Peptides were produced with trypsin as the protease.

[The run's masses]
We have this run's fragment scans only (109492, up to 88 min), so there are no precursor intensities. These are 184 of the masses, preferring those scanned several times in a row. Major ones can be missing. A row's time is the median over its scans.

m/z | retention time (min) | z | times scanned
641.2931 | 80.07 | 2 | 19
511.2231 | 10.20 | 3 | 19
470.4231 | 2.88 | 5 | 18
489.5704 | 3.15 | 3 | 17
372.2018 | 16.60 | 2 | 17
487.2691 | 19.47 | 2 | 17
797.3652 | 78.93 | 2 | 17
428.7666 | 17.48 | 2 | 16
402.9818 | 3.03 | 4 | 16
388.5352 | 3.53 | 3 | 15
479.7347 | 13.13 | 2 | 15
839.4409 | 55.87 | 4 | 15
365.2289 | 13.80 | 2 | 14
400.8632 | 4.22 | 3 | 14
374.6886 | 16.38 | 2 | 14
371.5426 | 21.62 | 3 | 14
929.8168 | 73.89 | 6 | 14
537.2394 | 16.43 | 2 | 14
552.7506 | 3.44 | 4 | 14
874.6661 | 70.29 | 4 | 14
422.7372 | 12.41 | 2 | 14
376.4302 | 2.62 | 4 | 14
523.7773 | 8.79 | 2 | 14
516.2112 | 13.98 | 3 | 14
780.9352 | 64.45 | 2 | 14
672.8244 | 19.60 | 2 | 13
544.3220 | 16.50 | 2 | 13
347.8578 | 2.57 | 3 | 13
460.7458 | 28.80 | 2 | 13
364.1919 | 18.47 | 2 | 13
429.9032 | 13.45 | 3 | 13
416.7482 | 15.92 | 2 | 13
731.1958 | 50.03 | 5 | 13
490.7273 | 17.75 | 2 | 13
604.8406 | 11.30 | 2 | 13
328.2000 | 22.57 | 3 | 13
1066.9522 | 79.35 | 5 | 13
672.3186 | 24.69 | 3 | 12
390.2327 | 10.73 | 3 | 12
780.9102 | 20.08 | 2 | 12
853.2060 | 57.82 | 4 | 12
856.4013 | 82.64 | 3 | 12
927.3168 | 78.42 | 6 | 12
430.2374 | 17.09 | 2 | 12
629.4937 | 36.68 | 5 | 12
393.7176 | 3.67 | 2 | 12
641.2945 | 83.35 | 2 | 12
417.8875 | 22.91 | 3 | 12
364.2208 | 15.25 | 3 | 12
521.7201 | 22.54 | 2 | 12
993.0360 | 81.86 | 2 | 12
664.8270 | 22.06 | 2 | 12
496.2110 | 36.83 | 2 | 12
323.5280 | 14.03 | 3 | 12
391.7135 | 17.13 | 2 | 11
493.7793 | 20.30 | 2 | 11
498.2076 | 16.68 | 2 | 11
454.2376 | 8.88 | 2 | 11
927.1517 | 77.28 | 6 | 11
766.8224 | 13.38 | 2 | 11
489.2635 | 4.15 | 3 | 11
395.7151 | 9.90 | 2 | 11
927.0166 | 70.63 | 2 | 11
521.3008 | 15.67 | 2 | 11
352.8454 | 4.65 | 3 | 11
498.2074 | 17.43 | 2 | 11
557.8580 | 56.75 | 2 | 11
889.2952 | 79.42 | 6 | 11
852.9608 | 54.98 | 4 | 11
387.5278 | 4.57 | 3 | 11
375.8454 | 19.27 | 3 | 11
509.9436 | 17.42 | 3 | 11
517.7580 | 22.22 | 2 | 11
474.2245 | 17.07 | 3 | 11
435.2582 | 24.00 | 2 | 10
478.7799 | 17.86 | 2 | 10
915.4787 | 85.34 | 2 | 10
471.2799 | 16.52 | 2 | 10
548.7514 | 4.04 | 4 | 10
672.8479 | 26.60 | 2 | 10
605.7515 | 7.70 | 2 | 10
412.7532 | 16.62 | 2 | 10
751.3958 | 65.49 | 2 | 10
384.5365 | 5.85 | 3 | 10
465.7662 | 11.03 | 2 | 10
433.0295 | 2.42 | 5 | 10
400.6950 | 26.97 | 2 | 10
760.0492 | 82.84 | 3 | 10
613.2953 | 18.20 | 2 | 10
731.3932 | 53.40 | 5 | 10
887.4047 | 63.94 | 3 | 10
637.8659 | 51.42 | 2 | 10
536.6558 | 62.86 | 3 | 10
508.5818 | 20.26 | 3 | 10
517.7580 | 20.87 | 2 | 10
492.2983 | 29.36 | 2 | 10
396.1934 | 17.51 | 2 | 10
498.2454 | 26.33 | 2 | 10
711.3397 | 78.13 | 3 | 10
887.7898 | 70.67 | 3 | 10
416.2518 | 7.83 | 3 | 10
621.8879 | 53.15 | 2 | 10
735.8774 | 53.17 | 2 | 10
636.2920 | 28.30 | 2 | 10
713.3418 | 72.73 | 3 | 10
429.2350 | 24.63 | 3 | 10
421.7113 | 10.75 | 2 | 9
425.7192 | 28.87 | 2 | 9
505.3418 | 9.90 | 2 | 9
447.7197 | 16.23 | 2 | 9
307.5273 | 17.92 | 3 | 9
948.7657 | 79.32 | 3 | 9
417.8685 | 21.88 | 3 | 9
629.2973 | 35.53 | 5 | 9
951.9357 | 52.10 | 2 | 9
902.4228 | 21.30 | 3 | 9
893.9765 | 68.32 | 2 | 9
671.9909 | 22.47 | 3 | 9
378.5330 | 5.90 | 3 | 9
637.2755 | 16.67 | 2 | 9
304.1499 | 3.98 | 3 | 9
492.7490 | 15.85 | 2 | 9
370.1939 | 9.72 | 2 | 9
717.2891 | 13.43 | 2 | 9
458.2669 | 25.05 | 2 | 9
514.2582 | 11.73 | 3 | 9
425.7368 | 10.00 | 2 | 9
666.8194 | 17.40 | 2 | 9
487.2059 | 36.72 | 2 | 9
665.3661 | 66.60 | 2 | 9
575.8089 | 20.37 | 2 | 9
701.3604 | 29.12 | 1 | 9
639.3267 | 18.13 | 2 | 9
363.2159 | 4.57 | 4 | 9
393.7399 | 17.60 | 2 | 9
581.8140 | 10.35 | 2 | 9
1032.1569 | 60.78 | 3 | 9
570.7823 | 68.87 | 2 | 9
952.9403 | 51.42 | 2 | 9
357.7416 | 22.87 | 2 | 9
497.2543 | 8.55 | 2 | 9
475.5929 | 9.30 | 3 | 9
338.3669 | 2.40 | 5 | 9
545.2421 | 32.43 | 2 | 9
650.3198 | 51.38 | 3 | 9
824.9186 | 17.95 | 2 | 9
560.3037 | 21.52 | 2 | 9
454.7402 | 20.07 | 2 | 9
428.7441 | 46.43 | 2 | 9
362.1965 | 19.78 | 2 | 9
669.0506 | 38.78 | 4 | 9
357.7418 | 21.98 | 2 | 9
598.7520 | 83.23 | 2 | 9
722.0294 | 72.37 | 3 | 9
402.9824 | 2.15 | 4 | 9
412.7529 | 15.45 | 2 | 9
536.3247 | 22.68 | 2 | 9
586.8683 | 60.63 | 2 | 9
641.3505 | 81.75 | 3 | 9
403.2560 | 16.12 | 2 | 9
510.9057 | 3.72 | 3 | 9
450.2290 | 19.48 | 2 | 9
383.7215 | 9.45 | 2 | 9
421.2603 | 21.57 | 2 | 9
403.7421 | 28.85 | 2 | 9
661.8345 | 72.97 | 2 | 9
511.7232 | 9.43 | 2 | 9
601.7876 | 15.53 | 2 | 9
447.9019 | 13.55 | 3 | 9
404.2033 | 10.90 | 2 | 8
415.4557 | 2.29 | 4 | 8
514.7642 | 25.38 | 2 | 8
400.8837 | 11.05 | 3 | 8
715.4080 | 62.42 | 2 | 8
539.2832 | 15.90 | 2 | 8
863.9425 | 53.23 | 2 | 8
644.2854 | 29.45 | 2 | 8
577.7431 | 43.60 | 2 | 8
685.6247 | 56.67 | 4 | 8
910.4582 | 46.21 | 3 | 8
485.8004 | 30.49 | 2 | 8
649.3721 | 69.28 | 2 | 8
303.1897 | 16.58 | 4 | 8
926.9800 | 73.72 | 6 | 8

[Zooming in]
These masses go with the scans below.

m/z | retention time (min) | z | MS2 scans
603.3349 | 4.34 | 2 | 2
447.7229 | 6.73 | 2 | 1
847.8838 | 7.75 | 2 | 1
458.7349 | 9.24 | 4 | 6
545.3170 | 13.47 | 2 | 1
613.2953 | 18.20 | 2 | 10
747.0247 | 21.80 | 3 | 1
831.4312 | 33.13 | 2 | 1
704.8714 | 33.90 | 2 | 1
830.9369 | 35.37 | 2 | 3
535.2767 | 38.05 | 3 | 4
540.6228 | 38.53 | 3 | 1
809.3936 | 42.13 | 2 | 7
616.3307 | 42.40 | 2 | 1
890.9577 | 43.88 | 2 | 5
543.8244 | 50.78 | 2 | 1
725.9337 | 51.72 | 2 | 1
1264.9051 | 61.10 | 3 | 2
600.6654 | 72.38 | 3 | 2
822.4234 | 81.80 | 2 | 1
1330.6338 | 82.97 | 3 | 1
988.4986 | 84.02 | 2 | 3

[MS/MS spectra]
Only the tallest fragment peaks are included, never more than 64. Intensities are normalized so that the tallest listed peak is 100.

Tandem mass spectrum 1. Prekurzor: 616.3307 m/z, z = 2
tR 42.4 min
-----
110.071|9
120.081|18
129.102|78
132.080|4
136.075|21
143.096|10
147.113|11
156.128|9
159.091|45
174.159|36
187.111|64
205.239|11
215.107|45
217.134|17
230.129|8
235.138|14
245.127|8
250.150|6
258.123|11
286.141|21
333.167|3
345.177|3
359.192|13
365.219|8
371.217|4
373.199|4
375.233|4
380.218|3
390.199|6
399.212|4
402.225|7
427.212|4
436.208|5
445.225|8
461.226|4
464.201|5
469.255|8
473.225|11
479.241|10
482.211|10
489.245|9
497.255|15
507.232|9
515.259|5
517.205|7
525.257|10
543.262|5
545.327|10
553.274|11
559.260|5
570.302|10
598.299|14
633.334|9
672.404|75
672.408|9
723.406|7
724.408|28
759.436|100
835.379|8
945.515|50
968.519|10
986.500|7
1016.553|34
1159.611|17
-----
Annotation: 375.233: y(3), 672.404: y(6), 759.436: y(7), 380.218: y(7)^2, 945.515: y(8), 1016.553: y(9), 215.107: b(2), 286.141: b(3), 559.260: b(5), 245.127: y(2)-NH3, 371.217: y(7)-H2O^2, 187.111: a(2), 230.129: int. AW-CO, 258.123: int. AW, 159.091: imm. W
Top candidate: DVAWSPTVLSR picked at isotope +1
Posterior probability: 0.98

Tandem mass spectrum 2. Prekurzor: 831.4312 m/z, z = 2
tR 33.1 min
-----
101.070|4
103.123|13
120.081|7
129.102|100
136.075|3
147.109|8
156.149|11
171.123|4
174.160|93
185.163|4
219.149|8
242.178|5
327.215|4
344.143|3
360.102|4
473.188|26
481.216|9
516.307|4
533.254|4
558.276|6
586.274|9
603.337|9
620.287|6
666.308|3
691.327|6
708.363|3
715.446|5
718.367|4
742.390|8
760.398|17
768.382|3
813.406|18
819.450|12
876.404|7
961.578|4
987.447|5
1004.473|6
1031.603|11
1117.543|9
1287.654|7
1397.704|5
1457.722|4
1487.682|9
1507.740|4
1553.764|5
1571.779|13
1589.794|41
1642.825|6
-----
Annotation: 533.254: y(5), 620.287: y(6), 691.327: y(7), 876.404: y(9), 1004.473: y(10), 1117.543: y(11), 1287.654: y(13), 708.363: y(14)^2, 129.102: y(1)-H2O, 987.447: y(10)-NH3, 1397.704: y(14)-H2O, 219.149: a(2), 101.070: imm. Q, 120.081: imm. F
Top candidate: FVQGLLQNAASN[Deamidated]AEAK
Posterior probability: 0.80

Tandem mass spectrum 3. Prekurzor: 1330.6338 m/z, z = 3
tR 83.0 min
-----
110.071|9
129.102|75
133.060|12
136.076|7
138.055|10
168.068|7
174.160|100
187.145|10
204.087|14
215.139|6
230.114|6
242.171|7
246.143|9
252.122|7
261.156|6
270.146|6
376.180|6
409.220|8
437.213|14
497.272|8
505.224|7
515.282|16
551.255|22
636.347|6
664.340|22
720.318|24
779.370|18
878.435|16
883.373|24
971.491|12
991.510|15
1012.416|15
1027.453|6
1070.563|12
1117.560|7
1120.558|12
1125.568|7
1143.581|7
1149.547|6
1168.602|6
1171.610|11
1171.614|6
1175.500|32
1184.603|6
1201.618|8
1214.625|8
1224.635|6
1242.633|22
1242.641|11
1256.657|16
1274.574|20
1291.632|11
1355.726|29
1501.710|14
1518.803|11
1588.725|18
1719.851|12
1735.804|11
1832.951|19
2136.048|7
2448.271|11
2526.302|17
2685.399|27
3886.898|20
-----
Annotation: 261.156: y(2), 376.180: y(3), 505.224: y(4), 720.318: y(6), 883.373: y(7), 1012.416: y(8), 1175.500: y(9), 1274.574: y(10), 1501.710: y(13), 1588.725: y(14), 1735.804: y(15), 971.491: b(9), 1070.563: b(10), 1171.610: b(11), 1242.641: b(12), 1355.726: b(13), 1518.803: b(14), 129.102: y(1)-H2O, 1224.635: b(12)-H2O, 136.076: imm. Y
Top candidate: VPGSRPFTEVTAIYSDLM[Oxidation]SSVFSGGLVYEYSQEDNK picked at isotope +1
Posterior probability: 0.90

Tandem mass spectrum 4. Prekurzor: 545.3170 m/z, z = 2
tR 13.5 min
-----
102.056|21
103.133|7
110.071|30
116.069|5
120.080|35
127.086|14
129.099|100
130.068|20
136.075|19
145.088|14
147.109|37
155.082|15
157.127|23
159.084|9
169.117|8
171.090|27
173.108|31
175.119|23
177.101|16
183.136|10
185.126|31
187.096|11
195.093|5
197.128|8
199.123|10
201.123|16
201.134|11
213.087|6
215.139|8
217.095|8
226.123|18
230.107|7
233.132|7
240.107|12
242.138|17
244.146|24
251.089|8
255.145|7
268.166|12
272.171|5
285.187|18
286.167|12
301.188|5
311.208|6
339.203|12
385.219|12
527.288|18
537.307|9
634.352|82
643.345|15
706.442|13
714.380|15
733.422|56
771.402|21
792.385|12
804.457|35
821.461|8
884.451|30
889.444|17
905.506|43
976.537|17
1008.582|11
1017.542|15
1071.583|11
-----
Annotation: 175.119: y(1), 634.352: y(6), 733.422: y(7), 804.457: y(8), 905.506: y(9), 976.537: y(10), 185.126: b(2), 268.166: b(3)-H2O, 339.203: b(4)-H2O
Top candidate: LATAVSGTLTR
Posterior probability: 0.99

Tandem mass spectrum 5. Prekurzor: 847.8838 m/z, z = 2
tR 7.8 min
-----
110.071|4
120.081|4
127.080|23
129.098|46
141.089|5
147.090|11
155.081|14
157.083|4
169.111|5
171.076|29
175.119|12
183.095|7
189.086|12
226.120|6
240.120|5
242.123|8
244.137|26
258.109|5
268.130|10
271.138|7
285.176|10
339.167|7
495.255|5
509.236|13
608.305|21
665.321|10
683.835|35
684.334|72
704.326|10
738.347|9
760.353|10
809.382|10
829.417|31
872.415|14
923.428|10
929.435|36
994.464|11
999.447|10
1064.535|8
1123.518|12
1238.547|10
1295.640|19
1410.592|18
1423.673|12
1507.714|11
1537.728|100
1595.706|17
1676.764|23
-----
Annotation: 175.119: y(1), 738.347: y(6), 809.382: y(7), 923.428: y(8), 994.464: y(9), 1123.518: y(10), 1238.547: y(11), 1410.592: y(13), 1595.706: y(15), 120.081: imm. F
Top candidate: VGKGDDEANAATEFDR
Posterior probability: 0.90

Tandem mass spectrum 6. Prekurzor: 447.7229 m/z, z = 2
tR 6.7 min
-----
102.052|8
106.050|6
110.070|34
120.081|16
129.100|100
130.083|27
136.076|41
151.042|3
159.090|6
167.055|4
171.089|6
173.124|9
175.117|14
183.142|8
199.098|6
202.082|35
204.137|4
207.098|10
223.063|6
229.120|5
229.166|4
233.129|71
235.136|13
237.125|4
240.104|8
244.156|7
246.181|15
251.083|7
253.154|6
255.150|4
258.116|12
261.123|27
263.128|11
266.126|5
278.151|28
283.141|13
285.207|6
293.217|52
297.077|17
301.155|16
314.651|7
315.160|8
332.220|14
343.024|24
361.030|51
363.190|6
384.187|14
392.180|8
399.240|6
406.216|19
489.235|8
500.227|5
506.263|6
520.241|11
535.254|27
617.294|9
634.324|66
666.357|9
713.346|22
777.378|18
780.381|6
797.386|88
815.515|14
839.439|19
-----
Annotation: 278.151: y(2), 406.216: y(3), 535.254: y(4), 634.324: y(5), 797.386: y(6), 261.123: b(2), 489.235: b(4), 617.294: b(5), 233.129: a(2), 392.180: int. YVE, 520.241: int. YVEQ, 136.076: imm. Y
Top candidate: PYVEQMK
Posterior probability: 0.98

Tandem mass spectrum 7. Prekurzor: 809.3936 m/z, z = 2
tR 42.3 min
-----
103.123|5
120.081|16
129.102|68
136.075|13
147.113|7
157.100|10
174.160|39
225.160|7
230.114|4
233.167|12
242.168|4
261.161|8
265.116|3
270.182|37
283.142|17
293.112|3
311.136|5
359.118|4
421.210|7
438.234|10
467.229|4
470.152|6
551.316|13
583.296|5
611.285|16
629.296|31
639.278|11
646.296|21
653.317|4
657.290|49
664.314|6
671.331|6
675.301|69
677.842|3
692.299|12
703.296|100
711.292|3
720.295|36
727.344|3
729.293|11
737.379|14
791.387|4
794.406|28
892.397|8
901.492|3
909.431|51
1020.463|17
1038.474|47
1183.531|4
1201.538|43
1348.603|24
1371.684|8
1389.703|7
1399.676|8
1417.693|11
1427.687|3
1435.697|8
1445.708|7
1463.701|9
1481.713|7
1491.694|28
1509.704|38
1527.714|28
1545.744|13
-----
Annotation: 147.113: y(1), 438.234: y(3), 551.316: y(4), 737.379: y(6), 794.406: y(7), 909.431: y(8), 1038.474: y(9), 1201.538: y(10), 1348.603: y(11), 157.100: b(2), 270.182: b(3), 421.210: y(3)-NH3, 892.397: y(8)-NH3, 1020.463: y(9)-H2O, 1183.531: y(10)-H2O, 129.102: a(2), 359.118: int. EN[Deamidated]GG, 120.081: imm. F, 136.075: imm. Y
Top candidate: GVIFYEN[Deamidated]GGELQYK
Posterior probability: 0.99

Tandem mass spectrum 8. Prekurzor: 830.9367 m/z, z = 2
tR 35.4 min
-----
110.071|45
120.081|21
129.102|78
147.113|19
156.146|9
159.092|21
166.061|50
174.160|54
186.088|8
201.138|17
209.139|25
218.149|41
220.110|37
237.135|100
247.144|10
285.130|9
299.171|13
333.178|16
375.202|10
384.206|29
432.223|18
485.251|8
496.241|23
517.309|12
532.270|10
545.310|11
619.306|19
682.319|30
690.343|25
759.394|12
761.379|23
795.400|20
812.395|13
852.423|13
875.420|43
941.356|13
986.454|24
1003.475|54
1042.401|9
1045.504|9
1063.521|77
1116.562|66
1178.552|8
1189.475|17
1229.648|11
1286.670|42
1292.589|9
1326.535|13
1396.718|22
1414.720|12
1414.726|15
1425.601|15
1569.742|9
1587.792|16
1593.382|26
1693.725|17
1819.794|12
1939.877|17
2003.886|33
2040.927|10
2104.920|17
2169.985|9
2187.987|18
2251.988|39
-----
Annotation: 147.113: y(1), 218.149: y(2), 532.270: y(5), 619.306: y(6), 690.343: y(7), 761.379: y(8), 875.420: y(9), 1003.475: y(10), 1116.562: y(11), 1229.648: y(12), 1286.670: y(13), 1414.726: y(14), 247.144: b(2), 375.202: b(3), 432.223: b(4), 545.310: b(5), 129.102: y(1)-H2O, 986.454: y(10)-NH3, 1396.718: y(14)-H2O, 517.309: a(5), 299.171: int. QGL, 120.081: imm. F
Top candidate: FVQGLLQNAASNAEAK
Posterior probability: 0.99

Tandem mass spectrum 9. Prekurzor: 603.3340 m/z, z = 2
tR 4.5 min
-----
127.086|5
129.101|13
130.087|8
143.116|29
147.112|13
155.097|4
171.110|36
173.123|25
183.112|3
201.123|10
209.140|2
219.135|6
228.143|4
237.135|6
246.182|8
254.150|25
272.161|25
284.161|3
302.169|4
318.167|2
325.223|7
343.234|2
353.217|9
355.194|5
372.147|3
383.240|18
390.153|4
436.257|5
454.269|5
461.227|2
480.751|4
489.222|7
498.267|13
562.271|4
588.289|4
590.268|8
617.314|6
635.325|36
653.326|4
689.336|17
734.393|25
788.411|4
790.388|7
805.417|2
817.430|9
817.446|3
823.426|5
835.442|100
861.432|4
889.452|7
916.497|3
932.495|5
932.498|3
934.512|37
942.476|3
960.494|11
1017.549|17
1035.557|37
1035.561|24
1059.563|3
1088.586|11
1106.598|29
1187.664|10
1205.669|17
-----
Annotation: 147.112: y(1), 246.182: y(2), 383.240: y(3), 498.267: y(4), 635.325: y(5), 318.167: y(5)^2, 734.393: y(6), 835.442: y(7), 934.512: y(8), 1035.557: y(9), 1106.598: y(10), 171.110: b(2), 272.161: b(3), 823.426: b(8), 960.494: b(9), 480.751: b(9)^2, 1059.563: b(10), 129.101: y(1)-H2O, 130.087: y(1)-NH3, 617.314: y(5)-H2O, 817.430: y(7)-H2O, 916.497: y(8)-H2O, 1017.549: y(9)-H2O, 1088.586: y(10)-H2O, 254.150: b(3)-H2O, 353.217: b(4)-H2O, 454.269: b(5)-H2O, 805.417: b(8)-H2O, 942.476: b(9)-H2O, 143.116: a(2), 932.495: a(9), 1205.669: p, 183.112: int. TV-H2O, 201.123: int. TV, 209.140: int. VH-CO, 237.135: int. VH, 284.161: int. TVT-H2O, 302.169: int. TVT, 390.153: int. HDH, 489.222: int. VHDH
Top candidate: VATVTVHDHVK
Posterior probability: 0.99

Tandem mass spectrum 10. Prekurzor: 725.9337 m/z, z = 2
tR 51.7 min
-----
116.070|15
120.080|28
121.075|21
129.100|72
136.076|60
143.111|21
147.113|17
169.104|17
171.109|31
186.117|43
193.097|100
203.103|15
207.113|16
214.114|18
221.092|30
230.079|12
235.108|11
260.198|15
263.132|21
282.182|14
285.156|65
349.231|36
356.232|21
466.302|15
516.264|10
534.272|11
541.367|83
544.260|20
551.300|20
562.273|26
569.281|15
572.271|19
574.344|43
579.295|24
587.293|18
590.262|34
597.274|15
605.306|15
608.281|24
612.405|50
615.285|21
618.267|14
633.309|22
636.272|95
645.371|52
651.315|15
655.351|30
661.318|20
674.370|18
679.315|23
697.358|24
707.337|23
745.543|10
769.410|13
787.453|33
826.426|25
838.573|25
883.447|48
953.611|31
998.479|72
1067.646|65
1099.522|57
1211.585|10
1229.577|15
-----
Annotation: 147.113: y(1), 260.198: y(2), 541.367: y(5), 612.405: y(6), 838.573: y(8), 953.611: y(9), 1067.646: y(10), 285.156: b(3)
Top candidate: VANVNDIIAPALIK
Posterior probability: 0.99

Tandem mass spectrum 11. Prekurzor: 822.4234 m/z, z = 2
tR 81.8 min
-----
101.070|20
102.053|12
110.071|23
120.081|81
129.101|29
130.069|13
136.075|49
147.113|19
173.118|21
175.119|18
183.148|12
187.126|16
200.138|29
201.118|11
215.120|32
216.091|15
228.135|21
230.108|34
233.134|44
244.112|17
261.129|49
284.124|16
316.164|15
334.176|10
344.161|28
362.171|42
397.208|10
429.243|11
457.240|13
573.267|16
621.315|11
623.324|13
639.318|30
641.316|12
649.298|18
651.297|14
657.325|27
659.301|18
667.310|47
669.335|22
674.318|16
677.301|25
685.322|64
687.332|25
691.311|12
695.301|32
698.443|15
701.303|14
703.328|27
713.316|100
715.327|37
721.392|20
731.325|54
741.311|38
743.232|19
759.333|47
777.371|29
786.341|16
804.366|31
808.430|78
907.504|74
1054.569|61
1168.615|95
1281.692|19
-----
Annotation: 175.119: y(1), 721.392: y(7), 808.430: y(8), 907.504: y(9), 1054.569: y(10), 1168.615: y(11), 1281.692: y(12), 573.267: b(6)-NH3, 316.164: int. FVS-H2O, 334.176: int. FVS, 120.081: imm. F, 136.075: imm. Y
Top candidate: GGTFLNFVSYAAGALR
Posterior probability: 0.90

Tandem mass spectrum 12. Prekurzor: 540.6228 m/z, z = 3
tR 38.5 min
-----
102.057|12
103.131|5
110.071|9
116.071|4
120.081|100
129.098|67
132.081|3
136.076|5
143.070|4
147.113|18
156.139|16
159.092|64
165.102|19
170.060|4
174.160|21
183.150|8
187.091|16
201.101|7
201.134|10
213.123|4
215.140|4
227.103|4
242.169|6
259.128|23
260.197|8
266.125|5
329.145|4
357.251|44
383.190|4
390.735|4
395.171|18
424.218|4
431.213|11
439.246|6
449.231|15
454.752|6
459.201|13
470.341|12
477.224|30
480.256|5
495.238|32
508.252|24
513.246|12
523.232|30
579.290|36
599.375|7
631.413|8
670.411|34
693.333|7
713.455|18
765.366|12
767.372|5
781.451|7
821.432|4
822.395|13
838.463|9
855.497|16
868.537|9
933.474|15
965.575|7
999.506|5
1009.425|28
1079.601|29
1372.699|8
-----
Annotation: 147.113: y(1), 260.197: y(2), 357.251: y(3), 470.341: y(4), 599.375: y(5), 670.411: y(6), 855.497: y(8), 266.125: b(3), 395.171: b(4), 508.252: b(5), 579.290: b(6), 765.366: b(7), 383.190: b(7)^2, 822.395: b(8), 781.451: y(7)-NH3, 390.735: y(7)-H2O^2, 838.463: y(8)-NH3, 480.256: a(5), 329.145: int. QAE, 102.057: imm. E, 110.071: imm. H, 159.092: imm. W
Top candidate: AGHEIAWGQAELPLK
Posterior probability: 0.99

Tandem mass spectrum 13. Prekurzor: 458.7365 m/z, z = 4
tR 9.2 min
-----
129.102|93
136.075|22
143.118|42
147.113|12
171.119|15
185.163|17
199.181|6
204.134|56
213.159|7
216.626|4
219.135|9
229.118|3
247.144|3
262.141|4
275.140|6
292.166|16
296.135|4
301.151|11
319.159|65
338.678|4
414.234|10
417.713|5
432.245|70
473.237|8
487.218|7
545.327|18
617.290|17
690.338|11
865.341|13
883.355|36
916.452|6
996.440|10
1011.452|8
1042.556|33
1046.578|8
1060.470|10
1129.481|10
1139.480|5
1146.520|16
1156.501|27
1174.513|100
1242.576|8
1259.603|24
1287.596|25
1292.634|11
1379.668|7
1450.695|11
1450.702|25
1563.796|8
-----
Annotation: 147.113: y(1), 204.134: y(2), 319.159: y(3), 432.245: y(4), 216.626: y(4)^2, 545.327: y(5), 292.166: b(2), 487.218: b(9)^2, 1060.470: b(10), 1174.513: b(11), 1287.596: b(12), 129.102: y(1)-H2O, 301.151: y(3)-H2O, 414.234: y(4)-H2O, 275.140: b(2)-NH3, 1156.501: b(11)-H2O, 1146.520: a(11), 1259.603: a(12), 229.118: int. EV, 136.075: imm. Y
Top candidate: YKGEVSHDGSNLIIN[Deamidated]GK
Posterior probability: 0.99

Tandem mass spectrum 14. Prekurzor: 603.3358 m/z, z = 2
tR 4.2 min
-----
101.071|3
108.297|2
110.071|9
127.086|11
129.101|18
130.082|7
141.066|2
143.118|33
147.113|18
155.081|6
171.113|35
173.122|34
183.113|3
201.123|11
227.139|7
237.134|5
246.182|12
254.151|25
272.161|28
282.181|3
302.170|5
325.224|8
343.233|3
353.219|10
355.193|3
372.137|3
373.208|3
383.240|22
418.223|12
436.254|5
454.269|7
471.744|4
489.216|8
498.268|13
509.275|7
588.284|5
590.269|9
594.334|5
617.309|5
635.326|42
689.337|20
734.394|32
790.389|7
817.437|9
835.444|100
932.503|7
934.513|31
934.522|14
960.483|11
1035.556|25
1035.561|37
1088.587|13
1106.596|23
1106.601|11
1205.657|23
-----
The same precursor as scan 9 and at about the same time. Recurring here: that scan's y(3), y(4), y(5), y(6), y(7), y(8), y(9) and y(10).
Annotation: 147.113: y(1), 246.182: y(2), 383.240: y(3), 498.268: y(4), 635.326: y(5), 734.394: y(6), 835.444: y(7), 418.223: y(7)^2, 934.513: y(8), 1035.556: y(9), 1106.596: y(10), 171.113: b(2), 272.161: b(3), 960.483: b(9), 129.101: y(1)-H2O, 617.309: y(5)-H2O, 817.437: y(7)-H2O, 509.275: y(9)-H2O^2, 1088.587: y(10)-H2O, 254.151: b(3)-H2O, 353.219: b(4)-H2O, 454.269: b(5)-H2O, 471.744: b(9)-H2O^2, 143.118: a(2), 594.334: p-H2O^2, 1205.657: p, 183.113: int. TV-H2O, 201.123: int. TV, 237.134: int. VH, 302.170: int. TVT, 373.208: int. ATVT, 110.071: imm. H
Top candidate: VATVTVHDHVK
Posterior probability: 0.99

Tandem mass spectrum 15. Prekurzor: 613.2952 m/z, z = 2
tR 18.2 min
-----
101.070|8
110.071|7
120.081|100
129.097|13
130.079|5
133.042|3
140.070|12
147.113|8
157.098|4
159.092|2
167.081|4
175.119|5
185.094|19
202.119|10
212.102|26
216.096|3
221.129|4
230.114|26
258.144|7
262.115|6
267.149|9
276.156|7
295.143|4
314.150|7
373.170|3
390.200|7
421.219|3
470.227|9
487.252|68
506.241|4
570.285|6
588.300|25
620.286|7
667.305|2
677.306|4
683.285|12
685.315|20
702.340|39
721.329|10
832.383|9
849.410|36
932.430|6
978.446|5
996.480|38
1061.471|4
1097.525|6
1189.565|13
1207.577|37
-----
Annotation: 147.113: y(1), 276.156: y(2), 390.200: y(3), 487.252: y(4), 588.300: y(5), 702.340: y(6), 849.410: y(7), 996.480: y(8), 1097.525: y(9), 230.114: b(2), 258.144: y(2)-H2O, 373.170: y(3)-NH3, 470.227: y(4)-NH3, 570.285: y(5)-H2O, 685.315: y(6)-NH3, 832.383: y(7)-NH3, 212.102: b(2)-H2O, 506.241: b(4)-H2O, 620.286: b(5)-H2O, 721.329: b(6)-H2O, 932.430: b(8)-H2O, 1061.471: b(9)-H2O, 101.070: a(1), 202.119: a(2), 216.096: int. NT, 267.149: int. FF-CO, 295.143: int. FF, 120.081: imm. F
Top candidate: QTFFNTPNEK
Posterior probability: 0.99

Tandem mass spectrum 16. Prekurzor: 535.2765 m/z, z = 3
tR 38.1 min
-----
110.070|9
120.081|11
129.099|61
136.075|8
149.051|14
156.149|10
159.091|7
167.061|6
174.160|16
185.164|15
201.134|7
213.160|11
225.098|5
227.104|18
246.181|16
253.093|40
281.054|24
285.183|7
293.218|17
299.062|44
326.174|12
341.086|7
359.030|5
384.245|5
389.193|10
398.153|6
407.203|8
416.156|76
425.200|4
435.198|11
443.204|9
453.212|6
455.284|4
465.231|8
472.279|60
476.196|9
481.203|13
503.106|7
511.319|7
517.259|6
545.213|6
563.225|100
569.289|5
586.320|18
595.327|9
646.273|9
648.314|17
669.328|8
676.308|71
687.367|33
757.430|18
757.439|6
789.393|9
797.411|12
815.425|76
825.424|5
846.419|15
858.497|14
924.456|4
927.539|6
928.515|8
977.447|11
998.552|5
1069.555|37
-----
Annotation: 246.181: y(2), 472.279: y(4), 586.320: y(5), 687.367: y(6), 815.425: y(8), 928.515: y(9), 253.093: b(2), 416.156: b(3), 563.225: b(4), 676.308: b(5), 789.393: b(6), 846.419: b(7), 569.289: y(5)-NH3, 797.411: y(8)-H2O, 545.213: b(4)-H2O, 225.098: a(2), 648.314: a(5), 227.104: int. PE, 110.070: imm. H, 120.081: imm. F, 136.075: imm. Y
Top candidate: DHYFILGATNPEVK
Posterior probability: 0.99

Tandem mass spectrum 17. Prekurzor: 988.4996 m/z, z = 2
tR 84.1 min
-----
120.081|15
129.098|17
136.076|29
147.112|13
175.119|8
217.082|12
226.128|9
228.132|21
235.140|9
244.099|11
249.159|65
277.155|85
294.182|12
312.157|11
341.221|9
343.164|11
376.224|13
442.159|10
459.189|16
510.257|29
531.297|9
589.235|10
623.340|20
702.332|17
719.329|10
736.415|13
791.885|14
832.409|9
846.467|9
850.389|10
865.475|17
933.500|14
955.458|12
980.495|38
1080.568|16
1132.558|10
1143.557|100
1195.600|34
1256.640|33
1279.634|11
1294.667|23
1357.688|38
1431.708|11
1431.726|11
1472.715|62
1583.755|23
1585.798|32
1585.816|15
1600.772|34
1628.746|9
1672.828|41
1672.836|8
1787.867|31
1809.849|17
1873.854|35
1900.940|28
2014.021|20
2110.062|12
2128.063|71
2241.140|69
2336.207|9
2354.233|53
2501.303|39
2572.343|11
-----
Annotation: 147.112: y(1), 294.182: y(2), 510.257: y(4), 623.340: y(5), 980.495: y(8), 1143.557: y(9), 1256.640: y(10), 1357.688: y(11), 1472.715: y(12), 1600.772: y(13), 277.155: b(2), 376.224: b(3), 1583.755: y(13)-NH3, 791.885: y(13)-H2O^2, 249.159: a(2), 343.164: int. VQD, 120.081: imm. F, 136.076: imm. Y
Top candidate: IYVQDTIYDELLSEFK
Posterior probability: 0.99
Another precursor seems to contribute: TDGNAFLINLIDSPGHVDFSSEVTAALR, 3+, precursor 987.16. Ions: 175.119: y(1), 217.082: b(2), 846.467: y(8), 933.500: y(9), 1080.568: y(10), 1195.600: y(11), 1294.667: y(12), 1431.726: y(13), 1585.798: y(15), 1672.828: y(16), 1900.940: y(18), 2014.021: y(19), 2128.063: y(20), 2241.140: y(21), 2354.233: y(22), 2501.303: y(23), 2572.343: y(24)

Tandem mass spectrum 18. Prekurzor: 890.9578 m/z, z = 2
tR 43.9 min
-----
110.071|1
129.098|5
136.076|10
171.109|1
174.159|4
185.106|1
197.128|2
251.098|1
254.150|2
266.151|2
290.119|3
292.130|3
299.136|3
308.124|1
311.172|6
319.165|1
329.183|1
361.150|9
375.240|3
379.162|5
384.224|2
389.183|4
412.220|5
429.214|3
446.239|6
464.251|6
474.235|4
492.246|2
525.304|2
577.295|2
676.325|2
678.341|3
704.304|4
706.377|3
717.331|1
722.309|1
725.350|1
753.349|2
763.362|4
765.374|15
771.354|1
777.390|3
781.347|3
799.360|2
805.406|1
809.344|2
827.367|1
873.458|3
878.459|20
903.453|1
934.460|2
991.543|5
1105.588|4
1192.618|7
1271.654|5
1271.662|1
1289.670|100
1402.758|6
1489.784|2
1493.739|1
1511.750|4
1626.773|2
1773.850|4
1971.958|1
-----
Annotation: 375.240: y(3), 577.295: y(5), 678.341: y(6), 765.374: y(7), 878.459: y(8), 991.543: y(9), 1105.588: y(10), 1192.618: y(11), 1289.670: y(12), 1402.758: y(13), 1489.784: y(14), 292.130: b(3), 379.162: b(4), 492.246: b(5), 676.325: b(7), 903.453: b(9), 1271.662: y(12)-H2O, 361.150: b(4)-H2O, 474.235: b(5)-H2O, 464.251: a(5), 299.136: int. PSN, 308.124: int. GYS, 412.220: int. LPSN, 525.304: int. PSNII, 136.076: imm. Y
Top candidate: AGYSLPSNIISTSDVTR
Posterior probability: 0.99

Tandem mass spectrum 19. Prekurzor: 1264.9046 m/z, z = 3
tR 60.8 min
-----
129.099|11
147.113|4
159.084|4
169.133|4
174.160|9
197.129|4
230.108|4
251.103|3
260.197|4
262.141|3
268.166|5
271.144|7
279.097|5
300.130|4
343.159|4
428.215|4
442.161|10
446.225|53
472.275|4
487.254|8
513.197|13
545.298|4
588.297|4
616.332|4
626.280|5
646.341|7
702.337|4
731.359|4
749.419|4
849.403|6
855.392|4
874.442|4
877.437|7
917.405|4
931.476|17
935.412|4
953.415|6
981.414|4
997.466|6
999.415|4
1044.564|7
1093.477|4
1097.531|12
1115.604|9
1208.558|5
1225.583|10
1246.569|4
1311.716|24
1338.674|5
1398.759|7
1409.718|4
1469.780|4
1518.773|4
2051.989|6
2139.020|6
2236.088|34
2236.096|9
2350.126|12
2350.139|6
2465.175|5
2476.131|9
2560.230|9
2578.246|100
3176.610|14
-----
Annotation: 147.113: y(1), 262.141: y(2), 446.225: y(4), 545.298: y(5), 646.341: y(6), 874.442: y(8), 931.476: y(9), 1044.564: y(10), 1115.604: y(11), 1311.716: y(13), 1398.759: y(14), 1469.780: y(15), 428.215: y(4)-H2O, 268.166: int. PVA
Top candidate: GSGTWSACFGNSISYCDSDGVTGAASPVALGEVTVPSDK
Posterior probability: 0.90

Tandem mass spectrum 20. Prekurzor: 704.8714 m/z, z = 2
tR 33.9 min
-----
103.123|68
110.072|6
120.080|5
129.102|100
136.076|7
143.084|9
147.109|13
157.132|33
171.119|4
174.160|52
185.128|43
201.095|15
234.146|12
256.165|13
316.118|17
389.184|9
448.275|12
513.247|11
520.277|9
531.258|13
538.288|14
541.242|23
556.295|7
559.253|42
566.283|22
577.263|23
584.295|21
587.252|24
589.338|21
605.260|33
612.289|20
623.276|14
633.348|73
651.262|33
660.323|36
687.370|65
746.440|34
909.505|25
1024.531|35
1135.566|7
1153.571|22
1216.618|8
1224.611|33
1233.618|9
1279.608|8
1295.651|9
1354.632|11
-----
Annotation: 234.146: y(2), 448.275: y(4), 633.348: y(6), 746.440: y(7), 909.505: y(8), 1024.531: y(9), 1153.571: y(10), 1224.611: y(11), 1295.651: y(12), 185.128: b(2), 256.165: b(3), 129.102: y(1)-H2O, 1135.566: y(10)-H2O, 157.132: a(2), 136.076: imm. Y
Top candidate: LAAEDYIGQTISK
Posterior probability: 0.99

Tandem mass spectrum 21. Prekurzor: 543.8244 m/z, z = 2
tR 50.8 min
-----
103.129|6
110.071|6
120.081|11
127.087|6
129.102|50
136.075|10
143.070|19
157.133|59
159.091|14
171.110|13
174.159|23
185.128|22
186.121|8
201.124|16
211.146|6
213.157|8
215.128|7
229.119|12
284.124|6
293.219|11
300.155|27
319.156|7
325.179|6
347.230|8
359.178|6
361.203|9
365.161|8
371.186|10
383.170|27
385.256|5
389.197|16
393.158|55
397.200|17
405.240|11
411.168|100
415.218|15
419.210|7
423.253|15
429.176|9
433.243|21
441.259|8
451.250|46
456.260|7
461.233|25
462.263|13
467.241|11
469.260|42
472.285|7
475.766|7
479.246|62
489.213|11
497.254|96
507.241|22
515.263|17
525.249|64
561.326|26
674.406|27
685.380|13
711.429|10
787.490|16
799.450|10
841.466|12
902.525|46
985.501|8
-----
Annotation: 347.230: y(3), 462.263: y(4), 561.326: y(5), 674.406: y(6), 787.490: y(7), 902.525: y(8), 185.128: b(2), 300.155: b(3), 129.102: y(1)-H2O, 157.133: a(2)
Top candidate: ALDLIVDSIK
Posterior probability: 0.99

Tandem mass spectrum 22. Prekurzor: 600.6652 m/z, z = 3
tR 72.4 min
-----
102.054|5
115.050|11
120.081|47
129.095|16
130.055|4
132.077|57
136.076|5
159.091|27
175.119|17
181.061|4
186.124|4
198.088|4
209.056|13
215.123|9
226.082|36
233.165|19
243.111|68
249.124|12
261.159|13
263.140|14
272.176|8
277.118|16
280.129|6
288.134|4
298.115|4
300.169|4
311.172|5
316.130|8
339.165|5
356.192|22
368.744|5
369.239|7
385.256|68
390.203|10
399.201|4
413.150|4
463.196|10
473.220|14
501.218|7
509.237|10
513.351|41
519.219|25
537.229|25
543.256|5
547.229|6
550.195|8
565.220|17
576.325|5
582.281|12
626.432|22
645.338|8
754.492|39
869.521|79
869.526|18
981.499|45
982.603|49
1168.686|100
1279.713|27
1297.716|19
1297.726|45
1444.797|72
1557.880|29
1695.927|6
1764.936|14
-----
Annotation: 175.119: y(1), 385.256: y(3), 513.351: y(4), 626.432: y(5), 754.492: y(6), 869.521: y(7), 982.603: y(8), 1168.686: y(9), 1297.726: y(10), 1444.797: y(11), 1557.880: y(12), 243.111: b(2), 356.192: b(3), 369.239: y(6)-NH3^2, 1279.713: y(10)-H2O, 226.082: b(2)-NH3, 339.165: b(3)-NH3, 233.165: int. LF-CO, 249.124: int. FE-CO, 261.159: int. LF, 272.176: int. WL-CO, 277.118: int. FE, 288.134: int. EW-CO, 300.169: int. WL, 316.130: int. EW, 390.203: int. LFE, 463.196: int. FEW, 543.256: int. WLDQ, 102.054: imm. E, 120.081: imm. F, 159.091: imm. W
Top candidate: NQLFEWLDQLKPLR
Posterior probability: 0.99

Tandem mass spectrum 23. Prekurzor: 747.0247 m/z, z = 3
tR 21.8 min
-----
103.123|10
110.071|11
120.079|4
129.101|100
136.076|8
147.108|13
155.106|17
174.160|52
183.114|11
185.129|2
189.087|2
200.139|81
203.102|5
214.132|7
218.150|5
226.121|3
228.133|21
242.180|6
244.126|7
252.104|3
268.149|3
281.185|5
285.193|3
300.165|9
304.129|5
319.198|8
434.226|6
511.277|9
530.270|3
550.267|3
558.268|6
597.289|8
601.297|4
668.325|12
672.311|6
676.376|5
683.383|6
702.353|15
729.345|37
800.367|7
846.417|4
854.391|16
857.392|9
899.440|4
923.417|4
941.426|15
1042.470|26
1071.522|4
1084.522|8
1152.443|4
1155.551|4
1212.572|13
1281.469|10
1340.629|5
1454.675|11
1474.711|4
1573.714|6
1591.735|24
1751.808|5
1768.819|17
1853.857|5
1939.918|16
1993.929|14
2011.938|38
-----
Annotation: 218.150: y(2), 319.198: y(3), 434.226: y(4), 597.289: y(5), 668.325: y(6), 854.391: y(8), 941.426: y(9), 1042.470: y(10), 1155.551: y(11), 1212.572: y(12), 1340.629: y(13), 1454.675: y(14), 1591.735: y(15), 1853.857: y(17), 2011.938: y(19), 228.133: b(2), 899.440: b(8), 1084.522: b(10), 129.101: y(1)-H2O, 923.417: y(9)-H2O, 1573.714: y(15)-H2O, 1993.929: y(19)-H2O, 200.139: a(2), 185.129: int. IA, 189.087: int. TS, 110.071: imm. H, 136.076: imm. Y
Top candidate: NIASYVHNQGITSGEAYDTAK
Posterior probability: 0.99

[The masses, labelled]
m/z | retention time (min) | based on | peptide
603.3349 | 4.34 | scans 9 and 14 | VATVTVHDHVK
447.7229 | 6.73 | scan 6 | PYVEQMK
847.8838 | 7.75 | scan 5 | VGKGDDEANAATEFDR
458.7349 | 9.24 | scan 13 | YKGEVSHDGSNLIIN[Deamidated]GK
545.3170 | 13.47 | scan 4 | LATAVSGTLTR
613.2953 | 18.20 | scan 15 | QTFFNTPNEK
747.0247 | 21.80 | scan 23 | NIASYVHNQGITSGEAYDTAK
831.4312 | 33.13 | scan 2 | FVQGLLQNAASN[Deamidated]AEAK (uncertain)
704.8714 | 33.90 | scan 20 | LAAEDYIGQTISK
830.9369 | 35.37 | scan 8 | FVQGLLQNAASNAEAK
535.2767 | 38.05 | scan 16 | DHYFILGATNPEVK
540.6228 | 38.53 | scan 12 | AGHEIAWGQAELPLK
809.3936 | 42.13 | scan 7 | GVIFYEN[Deamidated]GGELQYK
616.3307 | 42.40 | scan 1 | DVAWSPTVLSR picked at isotope +1
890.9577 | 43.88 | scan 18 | AGYSLPSNIISTSDVTR
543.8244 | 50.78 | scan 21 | ALDLIVDSIK
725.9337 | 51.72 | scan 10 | VANVNDIIAPALIK
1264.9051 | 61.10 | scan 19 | GSGTWSACFGNSISYCDSDGVTGAASPVALGEVTVPSDK
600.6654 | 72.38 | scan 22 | NQLFEWLDQLKPLR
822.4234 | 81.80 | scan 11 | GGTFLNFVSYAAGALR
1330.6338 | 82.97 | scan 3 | VPGSRPFTEVTAIYSDLM[Oxidation]SSVFSGGLVYEYSQEDNK picked at isotope +1
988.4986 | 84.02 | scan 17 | IYVQDTIYDELLSEFK